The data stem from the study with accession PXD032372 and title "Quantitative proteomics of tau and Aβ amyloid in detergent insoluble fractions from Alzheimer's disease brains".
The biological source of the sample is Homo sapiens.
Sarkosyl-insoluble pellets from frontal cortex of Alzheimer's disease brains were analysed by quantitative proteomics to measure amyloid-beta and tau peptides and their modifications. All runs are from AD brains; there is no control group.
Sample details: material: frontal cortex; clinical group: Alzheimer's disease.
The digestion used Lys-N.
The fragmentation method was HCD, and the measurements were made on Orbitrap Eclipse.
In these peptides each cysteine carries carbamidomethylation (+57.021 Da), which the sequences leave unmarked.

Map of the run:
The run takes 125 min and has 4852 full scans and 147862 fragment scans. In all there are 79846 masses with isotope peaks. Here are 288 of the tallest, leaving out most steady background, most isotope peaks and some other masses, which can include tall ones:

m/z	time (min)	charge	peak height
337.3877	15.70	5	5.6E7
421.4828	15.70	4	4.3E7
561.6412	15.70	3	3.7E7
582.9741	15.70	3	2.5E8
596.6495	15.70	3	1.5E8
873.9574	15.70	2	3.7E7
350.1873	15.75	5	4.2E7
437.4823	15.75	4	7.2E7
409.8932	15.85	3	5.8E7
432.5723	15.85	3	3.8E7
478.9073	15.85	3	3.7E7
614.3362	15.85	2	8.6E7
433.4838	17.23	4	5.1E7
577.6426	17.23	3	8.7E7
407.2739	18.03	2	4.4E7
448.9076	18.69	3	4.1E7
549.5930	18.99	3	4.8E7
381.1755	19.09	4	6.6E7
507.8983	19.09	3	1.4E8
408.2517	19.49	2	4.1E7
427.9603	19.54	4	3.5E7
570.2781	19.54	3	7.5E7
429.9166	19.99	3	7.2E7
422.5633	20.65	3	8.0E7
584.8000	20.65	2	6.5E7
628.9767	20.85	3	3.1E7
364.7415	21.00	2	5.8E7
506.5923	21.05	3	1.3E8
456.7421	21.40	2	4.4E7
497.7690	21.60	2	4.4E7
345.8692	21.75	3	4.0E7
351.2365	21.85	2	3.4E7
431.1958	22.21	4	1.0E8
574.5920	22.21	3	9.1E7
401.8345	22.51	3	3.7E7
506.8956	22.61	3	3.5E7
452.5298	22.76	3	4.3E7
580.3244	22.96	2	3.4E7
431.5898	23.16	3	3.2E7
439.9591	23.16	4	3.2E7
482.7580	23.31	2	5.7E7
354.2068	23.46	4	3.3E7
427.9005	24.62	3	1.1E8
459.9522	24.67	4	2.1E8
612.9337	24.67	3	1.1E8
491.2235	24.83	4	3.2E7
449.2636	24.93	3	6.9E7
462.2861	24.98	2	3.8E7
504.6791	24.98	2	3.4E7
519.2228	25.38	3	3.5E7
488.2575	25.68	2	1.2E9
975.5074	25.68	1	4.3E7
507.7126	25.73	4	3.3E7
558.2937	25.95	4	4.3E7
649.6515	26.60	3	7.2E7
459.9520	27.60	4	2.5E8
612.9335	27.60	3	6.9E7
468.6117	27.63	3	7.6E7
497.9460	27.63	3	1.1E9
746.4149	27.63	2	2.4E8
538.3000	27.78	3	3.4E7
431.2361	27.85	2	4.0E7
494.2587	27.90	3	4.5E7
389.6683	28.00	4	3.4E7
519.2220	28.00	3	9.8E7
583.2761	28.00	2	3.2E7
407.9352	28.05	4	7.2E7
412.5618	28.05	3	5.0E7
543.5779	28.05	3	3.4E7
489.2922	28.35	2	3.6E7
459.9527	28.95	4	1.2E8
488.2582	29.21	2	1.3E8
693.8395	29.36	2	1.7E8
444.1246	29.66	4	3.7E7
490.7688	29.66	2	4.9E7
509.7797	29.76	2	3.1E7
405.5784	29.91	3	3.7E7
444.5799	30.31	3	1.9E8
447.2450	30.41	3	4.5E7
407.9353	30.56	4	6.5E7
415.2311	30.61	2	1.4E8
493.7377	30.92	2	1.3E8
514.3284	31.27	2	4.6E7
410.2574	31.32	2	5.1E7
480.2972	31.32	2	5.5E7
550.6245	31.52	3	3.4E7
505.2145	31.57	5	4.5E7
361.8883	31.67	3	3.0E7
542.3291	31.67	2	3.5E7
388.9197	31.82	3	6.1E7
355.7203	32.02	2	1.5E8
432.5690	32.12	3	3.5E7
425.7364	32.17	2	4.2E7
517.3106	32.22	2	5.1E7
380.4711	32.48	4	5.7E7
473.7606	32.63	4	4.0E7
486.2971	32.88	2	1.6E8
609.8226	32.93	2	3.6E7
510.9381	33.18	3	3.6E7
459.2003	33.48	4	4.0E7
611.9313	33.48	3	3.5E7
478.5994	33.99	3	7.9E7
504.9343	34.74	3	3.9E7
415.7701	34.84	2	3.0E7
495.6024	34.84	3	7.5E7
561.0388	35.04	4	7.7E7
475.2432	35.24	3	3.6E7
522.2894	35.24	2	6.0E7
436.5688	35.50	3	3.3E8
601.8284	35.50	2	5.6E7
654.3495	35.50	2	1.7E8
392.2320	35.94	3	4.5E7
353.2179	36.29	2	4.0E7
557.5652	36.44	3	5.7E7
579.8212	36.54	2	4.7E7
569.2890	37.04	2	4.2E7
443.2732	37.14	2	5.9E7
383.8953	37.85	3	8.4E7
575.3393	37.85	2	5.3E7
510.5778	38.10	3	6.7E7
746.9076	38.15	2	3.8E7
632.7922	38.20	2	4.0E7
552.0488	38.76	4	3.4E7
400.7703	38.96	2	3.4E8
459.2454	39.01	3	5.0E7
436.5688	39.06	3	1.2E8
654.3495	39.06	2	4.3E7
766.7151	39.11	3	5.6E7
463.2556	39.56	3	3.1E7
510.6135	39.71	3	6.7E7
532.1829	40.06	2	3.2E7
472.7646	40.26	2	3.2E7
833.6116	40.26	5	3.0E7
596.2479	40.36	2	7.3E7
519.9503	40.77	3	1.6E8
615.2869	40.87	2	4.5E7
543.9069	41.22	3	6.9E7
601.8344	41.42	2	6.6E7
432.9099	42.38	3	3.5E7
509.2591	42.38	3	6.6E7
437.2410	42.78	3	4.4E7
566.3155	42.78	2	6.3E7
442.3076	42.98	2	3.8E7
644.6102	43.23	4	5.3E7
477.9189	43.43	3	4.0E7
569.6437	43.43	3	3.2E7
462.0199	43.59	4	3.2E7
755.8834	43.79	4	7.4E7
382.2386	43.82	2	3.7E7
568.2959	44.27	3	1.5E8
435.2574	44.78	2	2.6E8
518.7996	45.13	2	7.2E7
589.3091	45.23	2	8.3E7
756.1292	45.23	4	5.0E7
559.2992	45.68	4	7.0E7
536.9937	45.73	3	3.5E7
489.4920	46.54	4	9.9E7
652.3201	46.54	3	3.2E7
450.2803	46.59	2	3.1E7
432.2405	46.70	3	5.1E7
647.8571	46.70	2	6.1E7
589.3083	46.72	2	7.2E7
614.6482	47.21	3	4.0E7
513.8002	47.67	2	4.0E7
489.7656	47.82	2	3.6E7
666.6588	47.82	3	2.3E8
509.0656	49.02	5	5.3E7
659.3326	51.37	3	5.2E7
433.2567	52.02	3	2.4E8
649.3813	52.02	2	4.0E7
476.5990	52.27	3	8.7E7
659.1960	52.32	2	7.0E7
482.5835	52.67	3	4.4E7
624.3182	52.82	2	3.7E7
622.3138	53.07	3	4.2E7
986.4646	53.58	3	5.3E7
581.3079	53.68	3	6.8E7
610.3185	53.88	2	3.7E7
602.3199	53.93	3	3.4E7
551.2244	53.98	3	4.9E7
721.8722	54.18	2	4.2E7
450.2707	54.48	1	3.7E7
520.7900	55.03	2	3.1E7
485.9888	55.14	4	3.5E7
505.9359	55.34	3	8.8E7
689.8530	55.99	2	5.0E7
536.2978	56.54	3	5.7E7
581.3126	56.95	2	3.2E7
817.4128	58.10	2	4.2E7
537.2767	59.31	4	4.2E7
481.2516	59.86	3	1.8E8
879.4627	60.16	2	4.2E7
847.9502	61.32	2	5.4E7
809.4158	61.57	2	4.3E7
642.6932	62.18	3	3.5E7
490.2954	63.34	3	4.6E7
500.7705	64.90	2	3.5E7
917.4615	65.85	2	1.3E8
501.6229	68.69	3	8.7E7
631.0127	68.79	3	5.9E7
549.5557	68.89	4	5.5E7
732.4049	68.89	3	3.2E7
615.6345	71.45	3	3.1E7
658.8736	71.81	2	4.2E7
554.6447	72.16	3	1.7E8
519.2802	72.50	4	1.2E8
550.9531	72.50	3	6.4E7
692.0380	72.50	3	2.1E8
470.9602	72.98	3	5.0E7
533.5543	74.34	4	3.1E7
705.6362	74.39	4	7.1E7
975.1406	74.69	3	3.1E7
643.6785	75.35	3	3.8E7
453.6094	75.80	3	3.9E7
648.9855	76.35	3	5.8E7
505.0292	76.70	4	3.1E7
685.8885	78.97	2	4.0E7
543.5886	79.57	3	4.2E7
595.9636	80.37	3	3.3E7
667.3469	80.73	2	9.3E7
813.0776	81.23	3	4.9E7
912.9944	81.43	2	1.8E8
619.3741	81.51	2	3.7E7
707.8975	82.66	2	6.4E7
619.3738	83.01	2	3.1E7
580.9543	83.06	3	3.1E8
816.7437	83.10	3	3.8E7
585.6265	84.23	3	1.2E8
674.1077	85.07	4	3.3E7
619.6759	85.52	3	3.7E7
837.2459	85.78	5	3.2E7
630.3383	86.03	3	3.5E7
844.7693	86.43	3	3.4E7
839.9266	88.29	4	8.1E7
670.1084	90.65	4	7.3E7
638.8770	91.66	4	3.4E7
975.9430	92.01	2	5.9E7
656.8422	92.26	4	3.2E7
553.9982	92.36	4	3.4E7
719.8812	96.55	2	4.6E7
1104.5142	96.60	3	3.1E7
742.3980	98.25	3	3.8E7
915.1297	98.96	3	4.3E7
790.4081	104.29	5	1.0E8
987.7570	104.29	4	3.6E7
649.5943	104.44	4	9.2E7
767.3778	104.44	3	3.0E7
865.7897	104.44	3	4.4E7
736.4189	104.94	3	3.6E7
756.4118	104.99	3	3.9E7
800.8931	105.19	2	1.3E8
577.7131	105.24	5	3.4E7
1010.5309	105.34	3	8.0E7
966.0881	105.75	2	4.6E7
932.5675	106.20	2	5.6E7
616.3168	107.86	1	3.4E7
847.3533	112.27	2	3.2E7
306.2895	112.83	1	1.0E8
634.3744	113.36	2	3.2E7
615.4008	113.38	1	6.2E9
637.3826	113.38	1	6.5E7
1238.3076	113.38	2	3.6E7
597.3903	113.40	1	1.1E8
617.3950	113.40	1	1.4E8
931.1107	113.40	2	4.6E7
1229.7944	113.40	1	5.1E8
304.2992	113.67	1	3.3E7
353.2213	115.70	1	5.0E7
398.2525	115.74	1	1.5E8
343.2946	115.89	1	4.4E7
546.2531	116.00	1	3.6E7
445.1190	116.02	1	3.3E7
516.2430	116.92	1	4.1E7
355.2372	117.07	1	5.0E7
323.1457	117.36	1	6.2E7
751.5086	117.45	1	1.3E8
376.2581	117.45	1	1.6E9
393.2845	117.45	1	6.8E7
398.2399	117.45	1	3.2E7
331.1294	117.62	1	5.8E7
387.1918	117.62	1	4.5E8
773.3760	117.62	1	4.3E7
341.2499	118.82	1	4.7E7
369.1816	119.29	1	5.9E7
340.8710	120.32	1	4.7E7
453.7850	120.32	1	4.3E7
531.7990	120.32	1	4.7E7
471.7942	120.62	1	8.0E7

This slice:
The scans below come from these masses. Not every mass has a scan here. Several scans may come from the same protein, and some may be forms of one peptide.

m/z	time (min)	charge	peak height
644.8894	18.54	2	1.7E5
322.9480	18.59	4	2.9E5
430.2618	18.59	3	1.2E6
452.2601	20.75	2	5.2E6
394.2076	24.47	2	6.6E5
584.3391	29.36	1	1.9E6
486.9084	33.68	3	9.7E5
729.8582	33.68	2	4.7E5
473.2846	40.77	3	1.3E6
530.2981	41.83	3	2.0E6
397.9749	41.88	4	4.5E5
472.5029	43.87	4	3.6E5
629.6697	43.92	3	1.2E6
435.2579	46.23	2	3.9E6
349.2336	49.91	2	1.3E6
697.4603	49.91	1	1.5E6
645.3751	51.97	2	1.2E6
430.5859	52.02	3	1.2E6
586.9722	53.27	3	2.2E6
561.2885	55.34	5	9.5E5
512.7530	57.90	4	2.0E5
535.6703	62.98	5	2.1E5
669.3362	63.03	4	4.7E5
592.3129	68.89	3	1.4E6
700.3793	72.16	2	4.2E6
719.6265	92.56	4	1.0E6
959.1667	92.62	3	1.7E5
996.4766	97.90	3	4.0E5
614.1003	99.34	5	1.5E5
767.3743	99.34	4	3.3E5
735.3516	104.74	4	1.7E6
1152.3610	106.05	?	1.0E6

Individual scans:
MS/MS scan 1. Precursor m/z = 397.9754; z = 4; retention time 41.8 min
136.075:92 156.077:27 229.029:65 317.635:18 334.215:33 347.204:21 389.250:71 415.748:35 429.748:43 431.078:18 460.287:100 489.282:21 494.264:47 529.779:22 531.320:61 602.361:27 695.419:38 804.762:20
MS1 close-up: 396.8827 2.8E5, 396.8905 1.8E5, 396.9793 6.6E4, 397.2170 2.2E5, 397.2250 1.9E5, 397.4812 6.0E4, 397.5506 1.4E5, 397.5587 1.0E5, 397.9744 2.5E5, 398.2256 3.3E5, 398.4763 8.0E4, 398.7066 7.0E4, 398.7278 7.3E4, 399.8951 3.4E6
Interpretation: KRLAPEYEAAATRL (prob. 90%)
Source protein: Protein disulfide-isomerase A3 (PDIA3, P30101)
Peak assignments: y4 at 460.287, Y immonium at 136.075, y3 at 389.250, y5 at 531.320, b8^2 at 494.264, b7^2 at 429.748, b6 at 695.419, y6 at 602.361, b9^2 at 529.779

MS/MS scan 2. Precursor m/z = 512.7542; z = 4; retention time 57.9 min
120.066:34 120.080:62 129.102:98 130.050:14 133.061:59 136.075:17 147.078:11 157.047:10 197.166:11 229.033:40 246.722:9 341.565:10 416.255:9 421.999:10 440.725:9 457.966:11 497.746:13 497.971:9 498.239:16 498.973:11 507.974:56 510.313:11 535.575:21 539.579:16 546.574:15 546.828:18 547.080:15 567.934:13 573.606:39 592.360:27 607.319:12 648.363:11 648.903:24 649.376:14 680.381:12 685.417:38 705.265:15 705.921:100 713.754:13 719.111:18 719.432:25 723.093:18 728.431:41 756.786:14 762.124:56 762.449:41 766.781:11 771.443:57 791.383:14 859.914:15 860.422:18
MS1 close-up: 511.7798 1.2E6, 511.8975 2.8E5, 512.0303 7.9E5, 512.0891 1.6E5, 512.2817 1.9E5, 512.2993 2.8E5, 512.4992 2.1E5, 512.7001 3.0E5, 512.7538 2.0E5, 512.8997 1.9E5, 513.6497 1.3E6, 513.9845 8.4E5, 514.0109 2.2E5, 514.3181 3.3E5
Interpretation: no reliable match

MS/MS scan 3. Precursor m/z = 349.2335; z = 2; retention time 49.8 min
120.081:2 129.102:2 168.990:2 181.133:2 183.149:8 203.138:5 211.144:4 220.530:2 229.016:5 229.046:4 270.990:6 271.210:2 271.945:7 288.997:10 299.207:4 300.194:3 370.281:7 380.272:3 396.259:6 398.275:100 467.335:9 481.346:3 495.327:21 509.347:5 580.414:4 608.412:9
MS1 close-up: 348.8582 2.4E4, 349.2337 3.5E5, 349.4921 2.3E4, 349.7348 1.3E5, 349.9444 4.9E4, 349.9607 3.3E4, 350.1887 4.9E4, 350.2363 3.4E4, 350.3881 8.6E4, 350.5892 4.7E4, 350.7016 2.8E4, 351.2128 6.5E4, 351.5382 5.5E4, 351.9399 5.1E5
Interpretation: KGIVPLA (prob. 99%)
Source protein: Protein disulfide-isomerase A3 (PDIA3, P30101)
Peak assignments: b4 at 398.275, b5 at 495.327, b6 at 608.412, a5 at 467.335, int PL-CO at 183.149, a4 at 370.281, y2 at 203.138, b3 at 299.207, a6 at 580.414, int PL at 211.144, y3 at 300.194, a3 at 271.210

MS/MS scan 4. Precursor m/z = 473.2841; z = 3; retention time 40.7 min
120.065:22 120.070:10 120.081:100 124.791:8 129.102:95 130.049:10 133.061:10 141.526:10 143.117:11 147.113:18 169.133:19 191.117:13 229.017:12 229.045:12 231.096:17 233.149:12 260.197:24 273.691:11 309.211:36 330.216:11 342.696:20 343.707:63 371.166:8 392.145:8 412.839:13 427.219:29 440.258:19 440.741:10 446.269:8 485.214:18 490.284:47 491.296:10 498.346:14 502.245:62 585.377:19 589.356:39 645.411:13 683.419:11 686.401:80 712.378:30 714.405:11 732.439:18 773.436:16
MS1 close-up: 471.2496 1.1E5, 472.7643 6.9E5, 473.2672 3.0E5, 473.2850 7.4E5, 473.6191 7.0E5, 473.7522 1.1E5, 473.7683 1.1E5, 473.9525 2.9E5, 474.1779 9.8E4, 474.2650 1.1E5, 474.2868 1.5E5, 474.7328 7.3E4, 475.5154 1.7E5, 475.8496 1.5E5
Interpretation: KKAVAFSPVTELK (prob. 99%)
Source protein: ATP-dependent 6-phosphofructokinase, liver type (PFKL, P17858)
Peak assignments: F immonium at 120.081, b2^2 at 129.102, y6 at 686.401, y6^2 at 343.707, y4 at 490.284, y5 at 589.356, int PVTE at 427.219, y2 at 260.197, y1 at 147.113, b7 at 732.439, int TE at 231.096, y7 at 773.436, b5 at 498.346, b6 at 645.411

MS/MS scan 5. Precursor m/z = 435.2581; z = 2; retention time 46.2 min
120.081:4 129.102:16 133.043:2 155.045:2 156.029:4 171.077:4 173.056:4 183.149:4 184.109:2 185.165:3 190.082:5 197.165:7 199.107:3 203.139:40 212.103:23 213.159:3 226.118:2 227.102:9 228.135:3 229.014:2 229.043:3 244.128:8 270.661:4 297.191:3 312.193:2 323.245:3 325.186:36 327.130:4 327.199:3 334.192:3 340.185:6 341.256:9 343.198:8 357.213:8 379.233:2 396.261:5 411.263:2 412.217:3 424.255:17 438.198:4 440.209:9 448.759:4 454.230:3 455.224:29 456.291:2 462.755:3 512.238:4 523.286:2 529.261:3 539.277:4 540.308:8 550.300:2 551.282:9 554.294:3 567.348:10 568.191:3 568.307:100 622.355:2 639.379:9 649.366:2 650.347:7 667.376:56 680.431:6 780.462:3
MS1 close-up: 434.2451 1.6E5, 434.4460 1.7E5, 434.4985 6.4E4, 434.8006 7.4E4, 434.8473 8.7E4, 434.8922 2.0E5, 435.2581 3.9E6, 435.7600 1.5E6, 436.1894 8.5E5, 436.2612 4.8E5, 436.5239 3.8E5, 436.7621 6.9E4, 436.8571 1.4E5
Interpretation: KDPNIVIA (prob. 99%)
Source protein: Protein disulfide-isomerase A3 (PDIA3, P30101)
Peak assignments: b5 at 568.307, b6 at 667.376, y2 at 203.139, b6-H2O^2 at 325.186, b4 at 455.224, int PN at 212.103, int PNIV at 424.255, b5-NH3 at 551.282, b2-NH3 at 227.102, a6 at 639.379, b2 at 244.128, b6-NH3 at 650.347, int DPN at 327.130, b4-NH3 at 438.198, int IV-CO at 185.165, b7 at 780.462, int NI at 228.135, int IV at 213.159, b6^2 at 334.192, int NIV at 327.199, b6-H2O at 649.366, b2-H2O at 226.118, b5-H2O at 550.300, int PN-CO at 184.109
Probably co-isolated: KVIPELNG [z=2] - y2 at 190.082, b3 at 341.256, y5 at 529.261, b5 at 567.348, b6 at 680.431

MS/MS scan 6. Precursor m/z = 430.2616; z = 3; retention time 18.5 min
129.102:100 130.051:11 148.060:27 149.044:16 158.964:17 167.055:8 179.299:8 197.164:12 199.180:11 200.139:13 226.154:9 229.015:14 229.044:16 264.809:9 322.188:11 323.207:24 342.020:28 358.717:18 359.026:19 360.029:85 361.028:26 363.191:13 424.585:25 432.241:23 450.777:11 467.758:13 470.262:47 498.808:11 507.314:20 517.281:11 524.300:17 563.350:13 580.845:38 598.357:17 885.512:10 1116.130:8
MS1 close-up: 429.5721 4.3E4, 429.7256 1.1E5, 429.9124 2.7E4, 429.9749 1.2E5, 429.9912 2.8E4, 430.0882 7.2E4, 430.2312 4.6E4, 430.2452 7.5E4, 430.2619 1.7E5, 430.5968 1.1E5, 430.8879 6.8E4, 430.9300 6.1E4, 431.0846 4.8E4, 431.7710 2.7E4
Interpretation: KLLAHQKPPKE (prob. 99%)
Source protein: ATP-dependent 6-phosphofructokinase, liver type (PFKL, P17858)
Peak assignments: y4 at 470.262, y10^2 at 580.845, y1 at 148.060, precursor-NH3^3 at 424.585, int KPP at 323.207, y7^2 at 432.241, b9^2 at 507.314, y5 at 598.357, y9^2 at 524.300, y8^2 at 467.758, y1-H2O at 130.051, int LAH at 322.188, b9-NH3^2 at 498.808

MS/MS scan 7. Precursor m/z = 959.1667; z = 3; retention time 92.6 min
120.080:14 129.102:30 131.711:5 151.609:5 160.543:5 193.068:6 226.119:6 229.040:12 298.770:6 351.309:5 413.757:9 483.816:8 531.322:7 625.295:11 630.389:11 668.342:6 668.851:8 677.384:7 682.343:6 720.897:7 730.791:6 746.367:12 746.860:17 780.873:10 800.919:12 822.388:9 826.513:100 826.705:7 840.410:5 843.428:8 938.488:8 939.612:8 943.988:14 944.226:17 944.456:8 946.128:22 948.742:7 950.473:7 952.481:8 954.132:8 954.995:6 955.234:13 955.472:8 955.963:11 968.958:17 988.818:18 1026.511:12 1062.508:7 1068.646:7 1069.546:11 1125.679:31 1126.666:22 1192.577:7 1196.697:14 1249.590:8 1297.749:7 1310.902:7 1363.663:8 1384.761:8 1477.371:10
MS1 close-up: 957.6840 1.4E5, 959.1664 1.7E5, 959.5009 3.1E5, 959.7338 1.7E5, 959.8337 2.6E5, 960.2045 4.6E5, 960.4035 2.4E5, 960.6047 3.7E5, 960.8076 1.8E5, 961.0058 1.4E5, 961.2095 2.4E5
Interpretation: KTFSHELSDFGLESTAGEIPVVAIRTA (prob. 90%)
Source protein: Protein disulfide-isomerase A3 (PDIA3, P30101)
Peak assignments: y8 at 826.513, y11 at 1125.679, b18^2 at 968.958, F immonium at 120.080, y12 at 1196.697, b13^2 at 746.367, y6 at 630.389, b11^2 at 625.295, b14-H2O^2 at 780.873, y8^2 at 413.757, b7 at 843.428, b11 at 1249.590, y9 at 939.612, y14 at 1384.761, y5 at 531.322, y10 at 1068.646, b10 at 1192.577, y13 at 1297.749, b15^2 at 840.410

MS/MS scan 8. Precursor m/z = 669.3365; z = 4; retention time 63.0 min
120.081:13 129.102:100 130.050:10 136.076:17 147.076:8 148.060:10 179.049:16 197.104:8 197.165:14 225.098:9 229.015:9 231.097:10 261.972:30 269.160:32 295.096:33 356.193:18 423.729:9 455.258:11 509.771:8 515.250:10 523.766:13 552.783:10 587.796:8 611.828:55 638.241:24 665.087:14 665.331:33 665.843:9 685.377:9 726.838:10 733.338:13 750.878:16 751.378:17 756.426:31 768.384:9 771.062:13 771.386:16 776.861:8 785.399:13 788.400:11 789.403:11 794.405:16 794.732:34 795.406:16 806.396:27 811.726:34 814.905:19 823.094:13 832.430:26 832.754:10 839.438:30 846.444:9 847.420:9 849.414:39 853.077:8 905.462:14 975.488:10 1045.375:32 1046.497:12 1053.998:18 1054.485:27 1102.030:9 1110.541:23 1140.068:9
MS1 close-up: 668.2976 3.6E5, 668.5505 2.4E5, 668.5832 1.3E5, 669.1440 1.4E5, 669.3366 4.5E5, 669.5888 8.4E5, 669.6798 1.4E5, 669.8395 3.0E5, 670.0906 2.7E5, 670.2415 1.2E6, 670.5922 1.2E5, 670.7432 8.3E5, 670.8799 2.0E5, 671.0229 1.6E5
Interpretation: KIFRDGEEAGAYDGPRTADGIVSHL (prob. 90%)
Source protein: Protein disulfide-isomerase A3 (PDIA3, P30101)
Peak assignments: y12^2 at 611.828, y24^3 at 849.414, y23^3 at 811.726, y2 at 269.160, y16-NH3^2 at 806.396, b21^2 at 1110.541, y16^2 at 814.905, y3 at 356.193, b20^2 at 1053.998, Y immonium at 136.076, y14^2+i at 751.378, y14^2 at 750.878, precursor-NH3^4 at 665.087, b9^2 at 523.766, F immonium at 120.081, y4 at 455.258, b13^2 at 726.838, b8 at 975.488, b9-NH3^2 at 515.250, b21-NH3^2 at 1102.030, b7 at 846.444, b7^2 at 423.729, b11^2 at 587.796

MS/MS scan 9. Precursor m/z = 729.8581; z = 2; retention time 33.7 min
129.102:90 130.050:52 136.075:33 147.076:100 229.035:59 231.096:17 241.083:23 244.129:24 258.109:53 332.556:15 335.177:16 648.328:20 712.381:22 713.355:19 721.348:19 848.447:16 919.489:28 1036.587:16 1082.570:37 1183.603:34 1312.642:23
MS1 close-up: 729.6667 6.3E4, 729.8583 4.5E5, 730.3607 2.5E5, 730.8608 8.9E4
Interpretation: KFEDKTVAYTEQ (prob. 99%)
Source protein: Protein disulfide-isomerase A3 (PDIA3, P30101)
Peak assignments: y1 at 147.076, y2-H2O at 258.109, y1-NH3 at 130.050, b9 at 1082.570, b10 at 1183.603, Y immonium at 136.075, b8 at 919.489, int DK at 244.129, b11 at 1312.642, b5 at 648.328, precursor-NH3^2 at 721.348, int TE at 231.096, b7 at 848.447

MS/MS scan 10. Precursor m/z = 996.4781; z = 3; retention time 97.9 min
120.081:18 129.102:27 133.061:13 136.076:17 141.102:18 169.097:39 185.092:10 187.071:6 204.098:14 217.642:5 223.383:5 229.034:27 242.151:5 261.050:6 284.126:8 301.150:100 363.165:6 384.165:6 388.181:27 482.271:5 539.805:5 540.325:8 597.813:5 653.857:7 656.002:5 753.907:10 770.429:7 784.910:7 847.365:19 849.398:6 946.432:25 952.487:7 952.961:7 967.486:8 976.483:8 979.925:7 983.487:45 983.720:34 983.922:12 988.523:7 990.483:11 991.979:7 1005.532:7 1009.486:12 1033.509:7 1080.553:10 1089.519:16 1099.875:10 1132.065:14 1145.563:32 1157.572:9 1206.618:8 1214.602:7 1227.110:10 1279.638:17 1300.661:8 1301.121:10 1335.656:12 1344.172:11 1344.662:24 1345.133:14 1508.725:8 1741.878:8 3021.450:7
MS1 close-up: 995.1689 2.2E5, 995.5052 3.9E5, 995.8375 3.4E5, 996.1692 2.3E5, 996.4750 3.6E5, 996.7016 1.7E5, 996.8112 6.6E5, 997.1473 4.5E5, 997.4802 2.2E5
Interpretation: KMDATANDVPSPYEVRGFPTIYFSPAN (prob. 90%)
Source protein: Protein disulfide-isomerase A3 (PDIA3, P30101)
Peak assignments: y3 at 301.150, b21^2 at 1145.563, y4 at 388.181, b9 at 946.432, b8 at 847.365, F immonium at 120.081, Y immonium at 136.076, y2 at 204.098, y1 at 133.061, y9 at 1009.486, precursor-H2O^3 at 990.483, b22^2 at 1227.110, y3-NH3 at 284.126, y2-NH3 at 187.071

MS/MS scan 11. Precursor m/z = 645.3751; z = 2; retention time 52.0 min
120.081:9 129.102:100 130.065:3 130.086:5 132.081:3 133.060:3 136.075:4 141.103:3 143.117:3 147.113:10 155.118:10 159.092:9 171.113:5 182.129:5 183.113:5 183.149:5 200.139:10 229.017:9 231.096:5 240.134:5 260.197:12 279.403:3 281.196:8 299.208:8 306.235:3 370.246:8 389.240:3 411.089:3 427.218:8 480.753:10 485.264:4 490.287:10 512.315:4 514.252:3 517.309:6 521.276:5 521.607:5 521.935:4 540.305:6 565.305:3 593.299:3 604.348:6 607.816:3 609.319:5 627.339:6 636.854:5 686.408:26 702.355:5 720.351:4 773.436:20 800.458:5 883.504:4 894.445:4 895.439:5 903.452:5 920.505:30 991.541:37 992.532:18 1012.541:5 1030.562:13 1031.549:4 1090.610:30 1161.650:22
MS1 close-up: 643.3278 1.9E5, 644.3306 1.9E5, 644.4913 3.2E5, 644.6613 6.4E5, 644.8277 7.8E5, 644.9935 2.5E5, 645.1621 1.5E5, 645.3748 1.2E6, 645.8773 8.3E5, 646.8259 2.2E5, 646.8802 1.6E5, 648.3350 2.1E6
Compared with scan 4, the neutral mass is about 128.09 Da lighter. Shared peaks include scan 4's y1, y2, y4, y6 and y7. Shifted by that mass: that scan's b5 to 370.246 (b4 here), b6 to 517.309 (b5 here), b7 to 604.348 (b6 here).
Interpretation: KAVAFSPVTELK (prob. 99%)
Source protein: ATP-dependent 6-phosphofructokinase, liver type (PFKL, P17858)
Peak assignments: y1-H2O at 129.102, y9 at 991.541, y8 at 920.505, y10 at 1090.610, y6 at 686.408, y11 at 1161.650, y7 at 773.436, b10 at 1030.562, y2 at 260.197, b2 at 200.139, y4 at 490.287, y1 at 147.113, F immonium at 120.081, b4 at 370.246, b3-H2O at 281.196, int PVTE at 427.218, b3 at 299.208, b6 at 604.348, b5 at 517.309, int PVTEL at 540.305, b10-H2O at 1012.541, precursor-NH3^2 at 636.854, int TE at 231.096, b2-H2O at 182.129, y1-NH3 at 130.086, b8 at 800.458, int AV at 171.113, b2-NH3 at 183.113, b9-H2O at 883.504, int AV-CO at 143.117, y3 at 389.240

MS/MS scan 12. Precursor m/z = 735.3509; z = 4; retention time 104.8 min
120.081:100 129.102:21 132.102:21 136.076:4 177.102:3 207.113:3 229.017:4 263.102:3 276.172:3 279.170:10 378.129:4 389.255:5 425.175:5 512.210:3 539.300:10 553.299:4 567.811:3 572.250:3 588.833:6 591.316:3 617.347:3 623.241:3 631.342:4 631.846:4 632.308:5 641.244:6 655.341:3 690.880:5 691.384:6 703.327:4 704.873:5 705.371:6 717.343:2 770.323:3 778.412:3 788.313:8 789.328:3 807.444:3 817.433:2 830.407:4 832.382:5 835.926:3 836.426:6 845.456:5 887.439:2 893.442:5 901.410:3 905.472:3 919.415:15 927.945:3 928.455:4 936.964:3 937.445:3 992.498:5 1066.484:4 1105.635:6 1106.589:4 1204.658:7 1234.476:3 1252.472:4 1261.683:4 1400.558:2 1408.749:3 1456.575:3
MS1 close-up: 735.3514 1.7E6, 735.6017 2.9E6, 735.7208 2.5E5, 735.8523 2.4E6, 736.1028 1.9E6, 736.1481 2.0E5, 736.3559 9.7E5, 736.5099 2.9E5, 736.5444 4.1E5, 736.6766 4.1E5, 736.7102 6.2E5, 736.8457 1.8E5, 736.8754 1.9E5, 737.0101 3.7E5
Interpretation: KFISDKDASIVGFFDDSFSEAHSEFL (prob. 99%)
Source protein: Protein disulfide-isomerase A3 (PDIA3, P30101)
Peak assignments: F immonium at 120.081, y1 at 132.102, y8 at 919.415, y2 at 279.170, b11 at 1204.658, b13^2+i at 705.371, b15^2+i at 836.426, b16^2 at 893.442, b13^2 at 704.873, b3 at 389.255, b9 at 992.498, y7 at 832.382, y5 at 632.308, int SEAH at 425.175, y9 at 1066.484, b17-NH3^2 at 928.455, y25^4 at 703.327, b12^2+i at 631.846, int FDD at 378.129, b10^2 at 553.299, b12^2 at 631.342, b12 at 1261.683, b15^2 at 835.926, b13 at 1408.749, b5 at 591.316, b14^2 at 778.412, int FD at 263.102, b17-H2O^2 at 927.945, y8-H2O at 901.410, b8 at 905.472, b2 at 276.172, b17^2 at 936.964, y25^3 at 937.445

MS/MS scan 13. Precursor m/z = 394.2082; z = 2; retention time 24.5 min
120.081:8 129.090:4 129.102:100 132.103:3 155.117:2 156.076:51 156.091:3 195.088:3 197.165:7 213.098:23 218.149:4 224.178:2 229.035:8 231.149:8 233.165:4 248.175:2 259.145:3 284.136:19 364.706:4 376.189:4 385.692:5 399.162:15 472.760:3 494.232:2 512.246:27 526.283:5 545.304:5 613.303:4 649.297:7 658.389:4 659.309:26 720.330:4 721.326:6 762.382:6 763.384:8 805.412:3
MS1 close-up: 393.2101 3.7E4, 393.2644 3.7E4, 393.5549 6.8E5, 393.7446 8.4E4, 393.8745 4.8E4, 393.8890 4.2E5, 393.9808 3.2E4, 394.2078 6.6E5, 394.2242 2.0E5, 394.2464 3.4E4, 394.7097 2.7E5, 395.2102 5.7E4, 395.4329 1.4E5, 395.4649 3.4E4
Interpretation: KFLDAGH (prob. 99%)
Source protein: Protein disulfide-isomerase A3 (PDIA3, P30101)
Peak assignments: y1 at 156.076, y5 at 512.246, y6 at 659.309, y2 at 213.098, y3 at 284.136, y4 at 399.162, F immonium at 120.081, precursor-NH3^2 at 385.692, b2-NH3 at 259.145, y2-H2O at 195.088, y5-H2O at 494.232, a2 at 248.175

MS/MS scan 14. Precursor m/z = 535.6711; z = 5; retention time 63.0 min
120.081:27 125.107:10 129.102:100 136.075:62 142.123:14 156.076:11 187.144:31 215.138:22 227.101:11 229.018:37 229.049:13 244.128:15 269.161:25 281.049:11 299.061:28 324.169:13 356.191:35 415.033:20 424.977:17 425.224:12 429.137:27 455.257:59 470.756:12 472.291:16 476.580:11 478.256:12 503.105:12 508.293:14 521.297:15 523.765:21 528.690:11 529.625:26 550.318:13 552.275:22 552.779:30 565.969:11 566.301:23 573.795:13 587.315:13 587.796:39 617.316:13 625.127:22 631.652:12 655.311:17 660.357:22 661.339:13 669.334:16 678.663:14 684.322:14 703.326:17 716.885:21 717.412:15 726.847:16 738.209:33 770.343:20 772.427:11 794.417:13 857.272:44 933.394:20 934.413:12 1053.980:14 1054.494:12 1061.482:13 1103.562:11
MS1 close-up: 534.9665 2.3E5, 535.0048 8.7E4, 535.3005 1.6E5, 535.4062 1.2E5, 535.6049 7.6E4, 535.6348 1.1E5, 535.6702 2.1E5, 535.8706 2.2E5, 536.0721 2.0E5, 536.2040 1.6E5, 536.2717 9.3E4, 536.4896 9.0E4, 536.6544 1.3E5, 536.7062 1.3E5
The same neutral mass as scan 8, at another charge and at about the same time. The peaks in common include that scan's b9^2, b11^2, b13^2, b20^2, y2, y3 and y4.
Interpretation: KIFRDGEEAGAYDGPRTADGIVSHL (prob. 90%)
Source protein: Protein disulfide-isomerase A3 (PDIA3, P30101)
Peak assignments: Y immonium at 136.075, y4 at 455.257, b11^2 at 587.796, y3 at 356.191, b10^2+i at 552.779, F immonium at 120.081, y2 at 269.161, b10^2 at 552.275, b9^2 at 523.765, b12^2 at 669.334, b13^2 at 726.847, b6 at 717.412, b20^2 at 1053.980, b10 at 1103.562

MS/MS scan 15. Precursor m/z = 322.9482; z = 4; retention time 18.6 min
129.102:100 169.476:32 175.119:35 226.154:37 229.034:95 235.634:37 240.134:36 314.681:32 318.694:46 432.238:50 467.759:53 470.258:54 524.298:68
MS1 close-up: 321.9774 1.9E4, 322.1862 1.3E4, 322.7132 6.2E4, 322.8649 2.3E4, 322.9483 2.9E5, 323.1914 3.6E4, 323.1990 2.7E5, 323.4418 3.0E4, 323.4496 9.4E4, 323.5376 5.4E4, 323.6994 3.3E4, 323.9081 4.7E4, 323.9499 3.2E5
Same neutral mass as scan 6, in a different charge state and at about the same time. Shared peaks include scan 6's y4, y7^2, y8^2 and y9^2.
Interpretation: KLLAHQKPPKE (prob. 90%)
Source protein: ATP-dependent 6-phosphofructokinase, liver type (PFKL, P17858)
Peak assignments: y9^2 at 524.298, y4 at 470.258, y8^2 at 467.759, y7^2 at 432.238, precursor-NH3^4 at 318.694, int KP at 226.154, y4^2 at 235.634

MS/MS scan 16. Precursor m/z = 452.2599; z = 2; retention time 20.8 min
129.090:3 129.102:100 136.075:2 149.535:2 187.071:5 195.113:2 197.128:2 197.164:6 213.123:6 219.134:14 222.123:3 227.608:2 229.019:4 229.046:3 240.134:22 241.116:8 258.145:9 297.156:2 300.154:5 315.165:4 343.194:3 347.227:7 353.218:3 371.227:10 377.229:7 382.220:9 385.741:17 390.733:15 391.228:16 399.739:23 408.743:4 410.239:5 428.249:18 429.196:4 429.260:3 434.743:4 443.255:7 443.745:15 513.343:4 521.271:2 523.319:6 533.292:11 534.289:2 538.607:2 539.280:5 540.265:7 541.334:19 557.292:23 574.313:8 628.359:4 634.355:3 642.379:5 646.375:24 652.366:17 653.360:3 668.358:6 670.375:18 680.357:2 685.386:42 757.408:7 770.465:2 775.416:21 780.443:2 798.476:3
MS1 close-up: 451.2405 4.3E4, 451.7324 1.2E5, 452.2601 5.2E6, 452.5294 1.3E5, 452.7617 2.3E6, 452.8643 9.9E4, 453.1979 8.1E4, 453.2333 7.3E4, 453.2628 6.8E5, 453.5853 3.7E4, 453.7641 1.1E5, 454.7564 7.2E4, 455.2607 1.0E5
Interpretation: KELGEKLS (prob. 98%)
Source protein: Protein disulfide-isomerase A3 (PDIA3, P30101) (or a close relative)
Peak assignments: b6 at 685.386, y6 at 646.375, b5 at 557.292, b7^2 at 399.739, b2-H2O at 240.134, y7 at 775.416, b4 at 428.249, b7-NH3^2 at 391.228, precursor-NH3^2 at 443.745, b7-H2O^2 at 390.733, y2 at 219.134, y5 at 533.292, b3 at 371.227, b2 at 258.145, b2-NH3 at 241.116, b5-NH3 at 540.265, y7-H2O at 757.408, y3 at 347.227, precursor-H2O^2 at 443.255, b6-NH3 at 668.358, b4-H2O at 410.239, int GE at 187.071, int ELG at 300.154, b5-H2O at 539.280, int GEK at 315.165, int ELGE at 429.196, y6-H2O at 628.359, b3-H2O at 353.218, b6^2 at 343.194, b7 at 798.476, int GEK-H2O at 297.156

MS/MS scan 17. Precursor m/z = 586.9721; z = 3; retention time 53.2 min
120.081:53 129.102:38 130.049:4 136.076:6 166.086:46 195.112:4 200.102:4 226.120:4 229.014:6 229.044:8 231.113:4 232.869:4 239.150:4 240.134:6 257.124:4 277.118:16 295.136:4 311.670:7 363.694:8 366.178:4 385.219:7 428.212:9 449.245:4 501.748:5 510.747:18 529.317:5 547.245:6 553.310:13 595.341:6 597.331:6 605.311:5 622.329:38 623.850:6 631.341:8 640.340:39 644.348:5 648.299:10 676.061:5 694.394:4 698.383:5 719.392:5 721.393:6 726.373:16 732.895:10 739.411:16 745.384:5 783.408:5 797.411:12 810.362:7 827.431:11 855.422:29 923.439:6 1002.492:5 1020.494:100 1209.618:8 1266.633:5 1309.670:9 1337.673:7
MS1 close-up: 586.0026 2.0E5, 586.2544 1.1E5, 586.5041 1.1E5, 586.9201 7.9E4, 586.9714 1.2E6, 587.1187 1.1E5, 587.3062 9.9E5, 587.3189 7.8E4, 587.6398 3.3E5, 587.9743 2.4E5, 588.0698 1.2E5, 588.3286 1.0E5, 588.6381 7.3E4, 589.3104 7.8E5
Interpretation: KQAGPASVPLRTEEEF (prob. 99%)
Source protein: Protein disulfide-isomerase A3 (PDIA3, P30101)
Peak assignments: y8 at 1020.494, b2-H2O^2 at 120.081, y1 at 166.086, b7 at 640.340, b7-H2O at 622.329, y8^2 at 510.747, y2-H2O at 277.118, int PLRTEE at 726.373, b8 at 739.411, b6 at 553.310, b15^2 at 797.411, b14^2 at 732.895, b7-H2O^2 at 311.670, y6 at 810.362, b4 at 385.219, y7 at 923.439, b2-NH3 at 240.134, int PLRTE at 597.331, b8-H2O at 721.393, b12-NH3^2 at 595.341, y8-H2O at 1002.492, y8-H2O^2 at 501.748, int QAG at 257.124, int AGP at 226.120, b2-H2O at 239.150, int QA at 200.102

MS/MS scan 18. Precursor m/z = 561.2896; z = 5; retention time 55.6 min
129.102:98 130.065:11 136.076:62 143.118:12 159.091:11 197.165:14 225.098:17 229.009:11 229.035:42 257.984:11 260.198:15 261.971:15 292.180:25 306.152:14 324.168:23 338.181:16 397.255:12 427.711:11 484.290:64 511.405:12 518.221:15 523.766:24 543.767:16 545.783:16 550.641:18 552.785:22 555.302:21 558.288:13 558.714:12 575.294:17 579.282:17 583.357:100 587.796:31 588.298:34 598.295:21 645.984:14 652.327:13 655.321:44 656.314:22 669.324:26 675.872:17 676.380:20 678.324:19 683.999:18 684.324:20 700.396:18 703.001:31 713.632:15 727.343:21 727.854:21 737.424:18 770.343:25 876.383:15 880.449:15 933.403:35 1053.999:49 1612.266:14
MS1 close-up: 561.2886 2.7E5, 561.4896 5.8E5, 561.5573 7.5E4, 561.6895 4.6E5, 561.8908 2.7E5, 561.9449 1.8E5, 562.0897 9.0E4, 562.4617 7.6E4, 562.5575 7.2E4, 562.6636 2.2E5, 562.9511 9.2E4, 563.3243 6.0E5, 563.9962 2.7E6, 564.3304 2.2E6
Compared with scan 14, this peptide measures about 128.09 Da heavier. Recurring here: that scan's b9^2, b11^2, b12^2 and b20^2. Shifted by that mass: scan 14's y2 to 397.255 (y3 here), y3 to 484.290 (y4 here), y4 to 583.357 (y5 here).
Interpretation: KIFRDGEEAGAYDGPRTADGIVSHLK (prob. 90%)
Source protein: Protein disulfide-isomerase A3 (PDIA3, P30101)
Peak assignments: y5 at 583.357, y1-H2O at 129.102, y4 at 484.290, Y immonium at 136.076, b20^2 at 1053.999, b16^3 at 588.298, b20^3 at 703.001, b11^2 at 587.796, b12^2 at 669.324, y5^2 at 292.180, b9^2 at 523.766, int VSH at 324.168, int PRTADG at 598.295, y13^2+i at 676.380, b19^3 at 683.999, y13^2 at 675.872, b11-NH3^2 at 579.282, int SHL at 338.181, b10-NH3^2 at 543.767, y2 at 260.198, y3 at 397.255

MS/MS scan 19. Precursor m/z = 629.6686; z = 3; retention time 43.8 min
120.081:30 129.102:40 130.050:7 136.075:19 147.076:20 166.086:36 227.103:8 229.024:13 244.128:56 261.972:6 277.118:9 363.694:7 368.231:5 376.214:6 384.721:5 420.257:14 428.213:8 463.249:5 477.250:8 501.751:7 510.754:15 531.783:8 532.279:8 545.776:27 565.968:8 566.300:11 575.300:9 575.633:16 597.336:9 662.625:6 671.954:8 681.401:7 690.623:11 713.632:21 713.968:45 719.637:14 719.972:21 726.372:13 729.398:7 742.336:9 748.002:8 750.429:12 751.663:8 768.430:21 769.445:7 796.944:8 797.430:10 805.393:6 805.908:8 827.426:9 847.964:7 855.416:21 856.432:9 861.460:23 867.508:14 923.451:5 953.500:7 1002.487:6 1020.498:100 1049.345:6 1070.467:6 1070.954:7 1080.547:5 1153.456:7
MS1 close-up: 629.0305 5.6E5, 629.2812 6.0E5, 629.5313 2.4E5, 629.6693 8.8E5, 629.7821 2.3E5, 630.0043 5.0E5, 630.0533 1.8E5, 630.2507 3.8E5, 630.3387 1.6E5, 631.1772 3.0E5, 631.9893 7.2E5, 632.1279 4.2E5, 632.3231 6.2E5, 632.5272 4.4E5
Against scan 17, this peptide measures about 128.09 Da heavier. Shared peaks include that scan's y1, y7, y8 and y8^2. Moved by the same mass, divided by the ion's charge: that scan's b6 to 681.401 (b7 here), b7 to 768.430 (b8 here), b8 to 867.508 (b9 here), b14^2 to 796.944 (b15^2 here), b15^2 to 861.460 (b16^2 here).
Interpretation: KKQAGPASVPLRTEEEF (prob. 90%)
Source protein: Protein disulfide-isomerase A3 (PDIA3, P30101)
Peak assignments: y8 at 1020.498, b2^2 at 129.102, y1 at 166.086, F immonium at 120.081, b16^2 at 861.460, b8 at 768.430, y8^2 at 510.754, b9 at 867.508, b8-H2O at 750.429, y2-H2O at 277.118, int PLRTE at 597.336, b15^2 at 796.944, b7 at 681.401, y8-H2O^2 at 501.751, b8-NH3^2 at 376.214, y8-H2O at 1002.487, b3-NH3 at 368.231, b8^2 at 384.721, y7 at 923.451

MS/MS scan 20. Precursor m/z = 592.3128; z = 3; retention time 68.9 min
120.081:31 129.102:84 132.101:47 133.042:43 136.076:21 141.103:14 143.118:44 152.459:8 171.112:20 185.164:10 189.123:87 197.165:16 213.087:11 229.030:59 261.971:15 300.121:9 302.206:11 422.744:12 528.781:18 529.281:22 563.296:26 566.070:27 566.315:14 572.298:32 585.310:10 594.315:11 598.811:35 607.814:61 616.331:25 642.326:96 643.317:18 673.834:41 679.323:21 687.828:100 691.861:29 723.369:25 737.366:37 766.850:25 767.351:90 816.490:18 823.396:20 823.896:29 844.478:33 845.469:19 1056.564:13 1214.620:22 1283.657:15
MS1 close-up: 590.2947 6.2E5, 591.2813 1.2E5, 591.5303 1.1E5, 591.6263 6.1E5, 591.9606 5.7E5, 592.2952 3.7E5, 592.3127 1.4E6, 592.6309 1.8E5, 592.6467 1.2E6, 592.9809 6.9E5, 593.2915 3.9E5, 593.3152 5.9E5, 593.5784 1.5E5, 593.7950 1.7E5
Interpretation: KGRVFANAPDSACVIGL (prob. 99%)
Source protein: ATP-dependent 6-phosphofructokinase, liver type (PFKL, P17858)
Peak assignments: b13^2 at 687.828, y2 at 189.123, b12^2 at 607.814, y1 at 132.101, C(cam) immonium at 133.042, b14^2 at 737.366, b12-H2O^2 at 598.811, b8 at 844.478, b11^2 at 572.298, F immonium at 120.081, b11-H2O^2 at 563.296, b10^2+i at 529.281, b12 at 1214.620, b13-NH3^2 at 679.323, y2-H2O at 171.112, b10^2 at 528.781, b10 at 1056.564, b8^2 at 422.744, y3 at 302.206, int PDS at 300.121

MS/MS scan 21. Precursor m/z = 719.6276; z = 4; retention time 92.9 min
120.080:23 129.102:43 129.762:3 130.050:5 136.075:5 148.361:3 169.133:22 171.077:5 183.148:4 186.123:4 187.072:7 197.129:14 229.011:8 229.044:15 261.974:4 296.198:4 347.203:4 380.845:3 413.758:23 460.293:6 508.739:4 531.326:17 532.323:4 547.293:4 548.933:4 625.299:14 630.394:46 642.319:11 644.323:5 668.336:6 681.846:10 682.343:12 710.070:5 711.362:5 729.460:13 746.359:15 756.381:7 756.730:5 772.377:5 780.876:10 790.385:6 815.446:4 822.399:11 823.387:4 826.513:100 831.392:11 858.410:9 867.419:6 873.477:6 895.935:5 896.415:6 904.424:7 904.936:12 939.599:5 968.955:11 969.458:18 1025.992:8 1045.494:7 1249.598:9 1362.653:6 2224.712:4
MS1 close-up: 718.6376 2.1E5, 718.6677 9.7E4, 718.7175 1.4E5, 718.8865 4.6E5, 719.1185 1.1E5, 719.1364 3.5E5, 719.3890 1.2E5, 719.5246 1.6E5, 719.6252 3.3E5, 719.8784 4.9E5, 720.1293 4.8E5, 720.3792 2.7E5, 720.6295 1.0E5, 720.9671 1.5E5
The same neutral mass as scan 7, at another charge and at about the same time. Shared peaks include that scan's b11^2, b13^2, b18^2, y5, y6, y8, y8^2 and y9.
Interpretation: KTFSHELSDFGLESTAGEIPVVAIRTA (prob. 90%)
Source protein: Protein disulfide-isomerase A3 (PDIA3, P30101)
Peak assignments: y8 at 826.513, y6 at 630.394, F immonium at 120.080, y8^2 at 413.758, int PV-CO at 169.133, b18^2+i at 969.458, y5 at 531.326, b13^2 at 746.359, int PV at 197.129, b11^2 at 625.299, y7 at 729.460, b12^2+i at 682.343, b15-H2O^2 at 831.392, b18^2 at 968.955, b14-H2O^2 at 780.876, b12^2 at 681.846, b11 at 1249.598, b9 at 1045.494, int GE at 187.072, b17^2 at 904.424, y4 at 460.293, b16-NH3^2 at 867.419, b12 at 1362.653, y9 at 939.599, int PVV at 296.198, y3 at 347.203

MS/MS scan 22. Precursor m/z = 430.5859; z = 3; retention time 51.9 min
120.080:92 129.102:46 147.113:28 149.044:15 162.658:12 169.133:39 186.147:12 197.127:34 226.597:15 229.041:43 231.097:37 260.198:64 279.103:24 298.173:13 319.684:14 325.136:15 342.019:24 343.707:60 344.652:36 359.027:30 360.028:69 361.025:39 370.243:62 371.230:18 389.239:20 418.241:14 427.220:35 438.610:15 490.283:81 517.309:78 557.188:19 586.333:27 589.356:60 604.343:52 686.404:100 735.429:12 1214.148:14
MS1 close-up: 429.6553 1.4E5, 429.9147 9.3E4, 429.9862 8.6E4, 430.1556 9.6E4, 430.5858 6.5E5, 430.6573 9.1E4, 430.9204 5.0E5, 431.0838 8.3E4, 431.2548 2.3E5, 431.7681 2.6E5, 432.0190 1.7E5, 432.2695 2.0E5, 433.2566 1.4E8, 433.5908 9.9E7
The same neutral mass as scan 11, at another charge and at about the same time. Shared peaks include that scan's b4, b5, b6, y1, y2, y3, y4 and y6.
Interpretation: KAVAFSPVTELK (prob. 99%)
Source protein: ATP-dependent 6-phosphofructokinase, liver type (PFKL, P17858)
Peak assignments: y6 at 686.404, F immonium at 120.080, y4 at 490.283, b5 at 517.309, y2 at 260.198, b4 at 370.243, y5 at 589.356, y6^2 at 343.707, b6 at 604.343, y1-H2O at 129.102, int PV-CO at 169.133, int TE at 231.097, int PVTE at 427.220, int PV at 197.127, y1 at 147.113, b6-H2O at 586.333, y3 at 389.239, y3-H2O at 371.230, int PVT at 298.173

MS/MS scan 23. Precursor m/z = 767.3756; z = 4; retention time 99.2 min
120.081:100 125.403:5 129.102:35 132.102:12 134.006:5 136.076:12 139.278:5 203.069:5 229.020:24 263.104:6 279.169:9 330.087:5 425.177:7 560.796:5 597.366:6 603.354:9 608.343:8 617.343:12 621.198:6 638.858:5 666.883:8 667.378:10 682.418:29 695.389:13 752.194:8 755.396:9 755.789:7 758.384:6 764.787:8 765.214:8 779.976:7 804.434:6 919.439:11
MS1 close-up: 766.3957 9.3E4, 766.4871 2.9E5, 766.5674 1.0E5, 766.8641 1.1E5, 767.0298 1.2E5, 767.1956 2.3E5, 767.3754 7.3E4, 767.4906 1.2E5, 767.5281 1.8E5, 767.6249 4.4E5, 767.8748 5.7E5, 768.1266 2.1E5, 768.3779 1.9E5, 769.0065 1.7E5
Relative to scan 12, the neutral mass is about 128.10 Da heavier. Recurring here: scan 12's y1 and y2. Moved by the same mass, divided by the ion's charge: scan 12's b10^2 to 617.343 (b11^2 here), b12^2 to 695.389 (b13^2 here).
Interpretation: KKFISDKDASIVGFFDDSFSEAHSEFL (prob. 90%)
Source protein: Protein disulfide-isomerase A3 (PDIA3, P30101)
Peak assignments: F immonium at 120.081, b2^2 at 129.102, b13^2 at 695.389, y1 at 132.102, b11^2 at 617.343, y2 at 279.169, b12^2 at 666.883, b11-H2O^2 at 608.343, int SEAH at 425.177, int FD at 263.104, b10^2 at 560.796

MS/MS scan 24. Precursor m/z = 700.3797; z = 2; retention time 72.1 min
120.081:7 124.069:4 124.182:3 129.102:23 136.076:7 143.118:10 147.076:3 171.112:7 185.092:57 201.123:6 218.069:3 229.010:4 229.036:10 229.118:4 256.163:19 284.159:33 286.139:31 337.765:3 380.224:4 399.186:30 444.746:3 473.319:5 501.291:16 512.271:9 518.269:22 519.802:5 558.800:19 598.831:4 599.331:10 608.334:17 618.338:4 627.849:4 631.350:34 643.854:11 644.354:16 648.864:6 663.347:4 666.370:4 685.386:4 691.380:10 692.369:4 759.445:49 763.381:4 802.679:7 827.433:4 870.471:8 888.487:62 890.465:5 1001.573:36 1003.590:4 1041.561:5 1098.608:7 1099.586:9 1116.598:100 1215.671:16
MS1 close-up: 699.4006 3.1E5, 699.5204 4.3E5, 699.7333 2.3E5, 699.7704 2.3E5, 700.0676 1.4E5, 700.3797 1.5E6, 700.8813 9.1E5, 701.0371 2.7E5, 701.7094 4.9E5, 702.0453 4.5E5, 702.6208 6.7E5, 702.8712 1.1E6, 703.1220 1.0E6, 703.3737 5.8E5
Interpretation: (+42.01)-AAVDLEKLRASGAG (prob. 99%)
Source protein: ATP-dependent 6-phosphofructokinase, liver type (PFKL, P17858)
Peak assignments: y11 at 1116.598, y9 at 888.487, b2 at 185.092, y8 at 759.445, y10 at 1001.573, y7 at 631.350, b3 at 284.159, int AVD at 286.139, b4 at 399.186, y6 at 518.269, a3 at 256.163, y11^2 at 558.800, y12^2 at 608.334, y12 at 1215.671, y10^2 at 501.291, y13^2+i at 644.354, y13^2 at 643.854, y12-H2O^2 at 599.331, int AV-CO at 143.118, precursor-H2O^2 at 691.380, b5 at 512.271, y11-NH3 at 1099.586, y9-H2O at 870.471, int AV at 171.112, int DL-CO at 201.123, b9^2 at 519.802, b11^2 at 598.831, int DL at 229.118, b12-H2O^2 at 618.338, y8^2 at 380.224, y9^2 at 444.746, y2 at 147.076

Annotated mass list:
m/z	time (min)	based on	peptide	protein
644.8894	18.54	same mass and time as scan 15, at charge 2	KLLAHQKPPKE	PFKL
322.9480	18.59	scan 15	KLLAHQKPPKE	PFKL
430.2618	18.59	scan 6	KLLAHQKPPKE	PFKL
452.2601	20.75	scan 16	KELGEKLS	PDIA3 (or a close relative)
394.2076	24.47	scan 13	KFLDAGH	PDIA3
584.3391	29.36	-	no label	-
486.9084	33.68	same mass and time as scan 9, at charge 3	KFEDKTVAYTEQ	PDIA3
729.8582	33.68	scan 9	KFEDKTVAYTEQ	PDIA3
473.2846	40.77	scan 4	KKAVAFSPVTELK	PFKL
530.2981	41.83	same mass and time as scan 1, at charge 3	KRLAPEYEAAATRL	PDIA3
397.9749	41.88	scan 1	KRLAPEYEAAATRL	PDIA3
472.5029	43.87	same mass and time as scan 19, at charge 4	KKQAGPASVPLRTEEEF	PDIA3
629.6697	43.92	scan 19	KKQAGPASVPLRTEEEF	PDIA3
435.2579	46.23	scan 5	KDPNIVIA	PDIA3
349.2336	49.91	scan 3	KGIVPLA	PDIA3
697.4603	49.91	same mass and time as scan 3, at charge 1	KGIVPLA	PDIA3
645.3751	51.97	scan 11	KAVAFSPVTELK	PFKL
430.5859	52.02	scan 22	KAVAFSPVTELK	PFKL
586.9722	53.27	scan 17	KQAGPASVPLRTEEEF	PDIA3
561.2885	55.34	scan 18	KIFRDGEEAGAYDGPRTADGIVSHLK	PDIA3
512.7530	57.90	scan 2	no label	-
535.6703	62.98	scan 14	KIFRDGEEAGAYDGPRTADGIVSHL	PDIA3
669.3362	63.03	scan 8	KIFRDGEEAGAYDGPRTADGIVSHL	PDIA3
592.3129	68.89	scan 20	KGRVFANAPDSACVIGL	PFKL
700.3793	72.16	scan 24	(+42.01)-AAVDLEKLRASGAG	PFKL
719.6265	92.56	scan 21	KTFSHELSDFGLESTAGEIPVVAIRTA	PDIA3
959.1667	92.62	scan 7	KTFSHELSDFGLESTAGEIPVVAIRTA	PDIA3
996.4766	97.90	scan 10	KMDATANDVPSPYEVRGFPTIYFSPAN	PDIA3
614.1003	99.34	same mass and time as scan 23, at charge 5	KKFISDKDASIVGFFDDSFSEAHSEFL	PDIA3
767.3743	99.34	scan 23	KKFISDKDASIVGFFDDSFSEAHSEFL	PDIA3
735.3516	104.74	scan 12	KFISDKDASIVGFFDDSFSEAHSEFL	PDIA3
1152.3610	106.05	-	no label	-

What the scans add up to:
- Scans 1, 3, 5, 7, 8, 9, 10, 12, 13, 14, 16, 17, 18, 19, 21 and 23: 14 peptides of Protein disulfide-isomerase A3 (PDIA3, P30101). These scans cover residues 61-81, 104-172, 214-225, 289-295, 305-331 and 417-459 of its 505 residues. 1 of the peptides could also come from a close relative.
- Scans 4, 6, 11, 15, 20, 22 and 24: 5 peptides of ATP-dependent 6-phosphofructokinase, liver type (PFKL, P17858). These scans cover residues 2-15, 386-396, 696-712 and 714-726 of its 780 residues.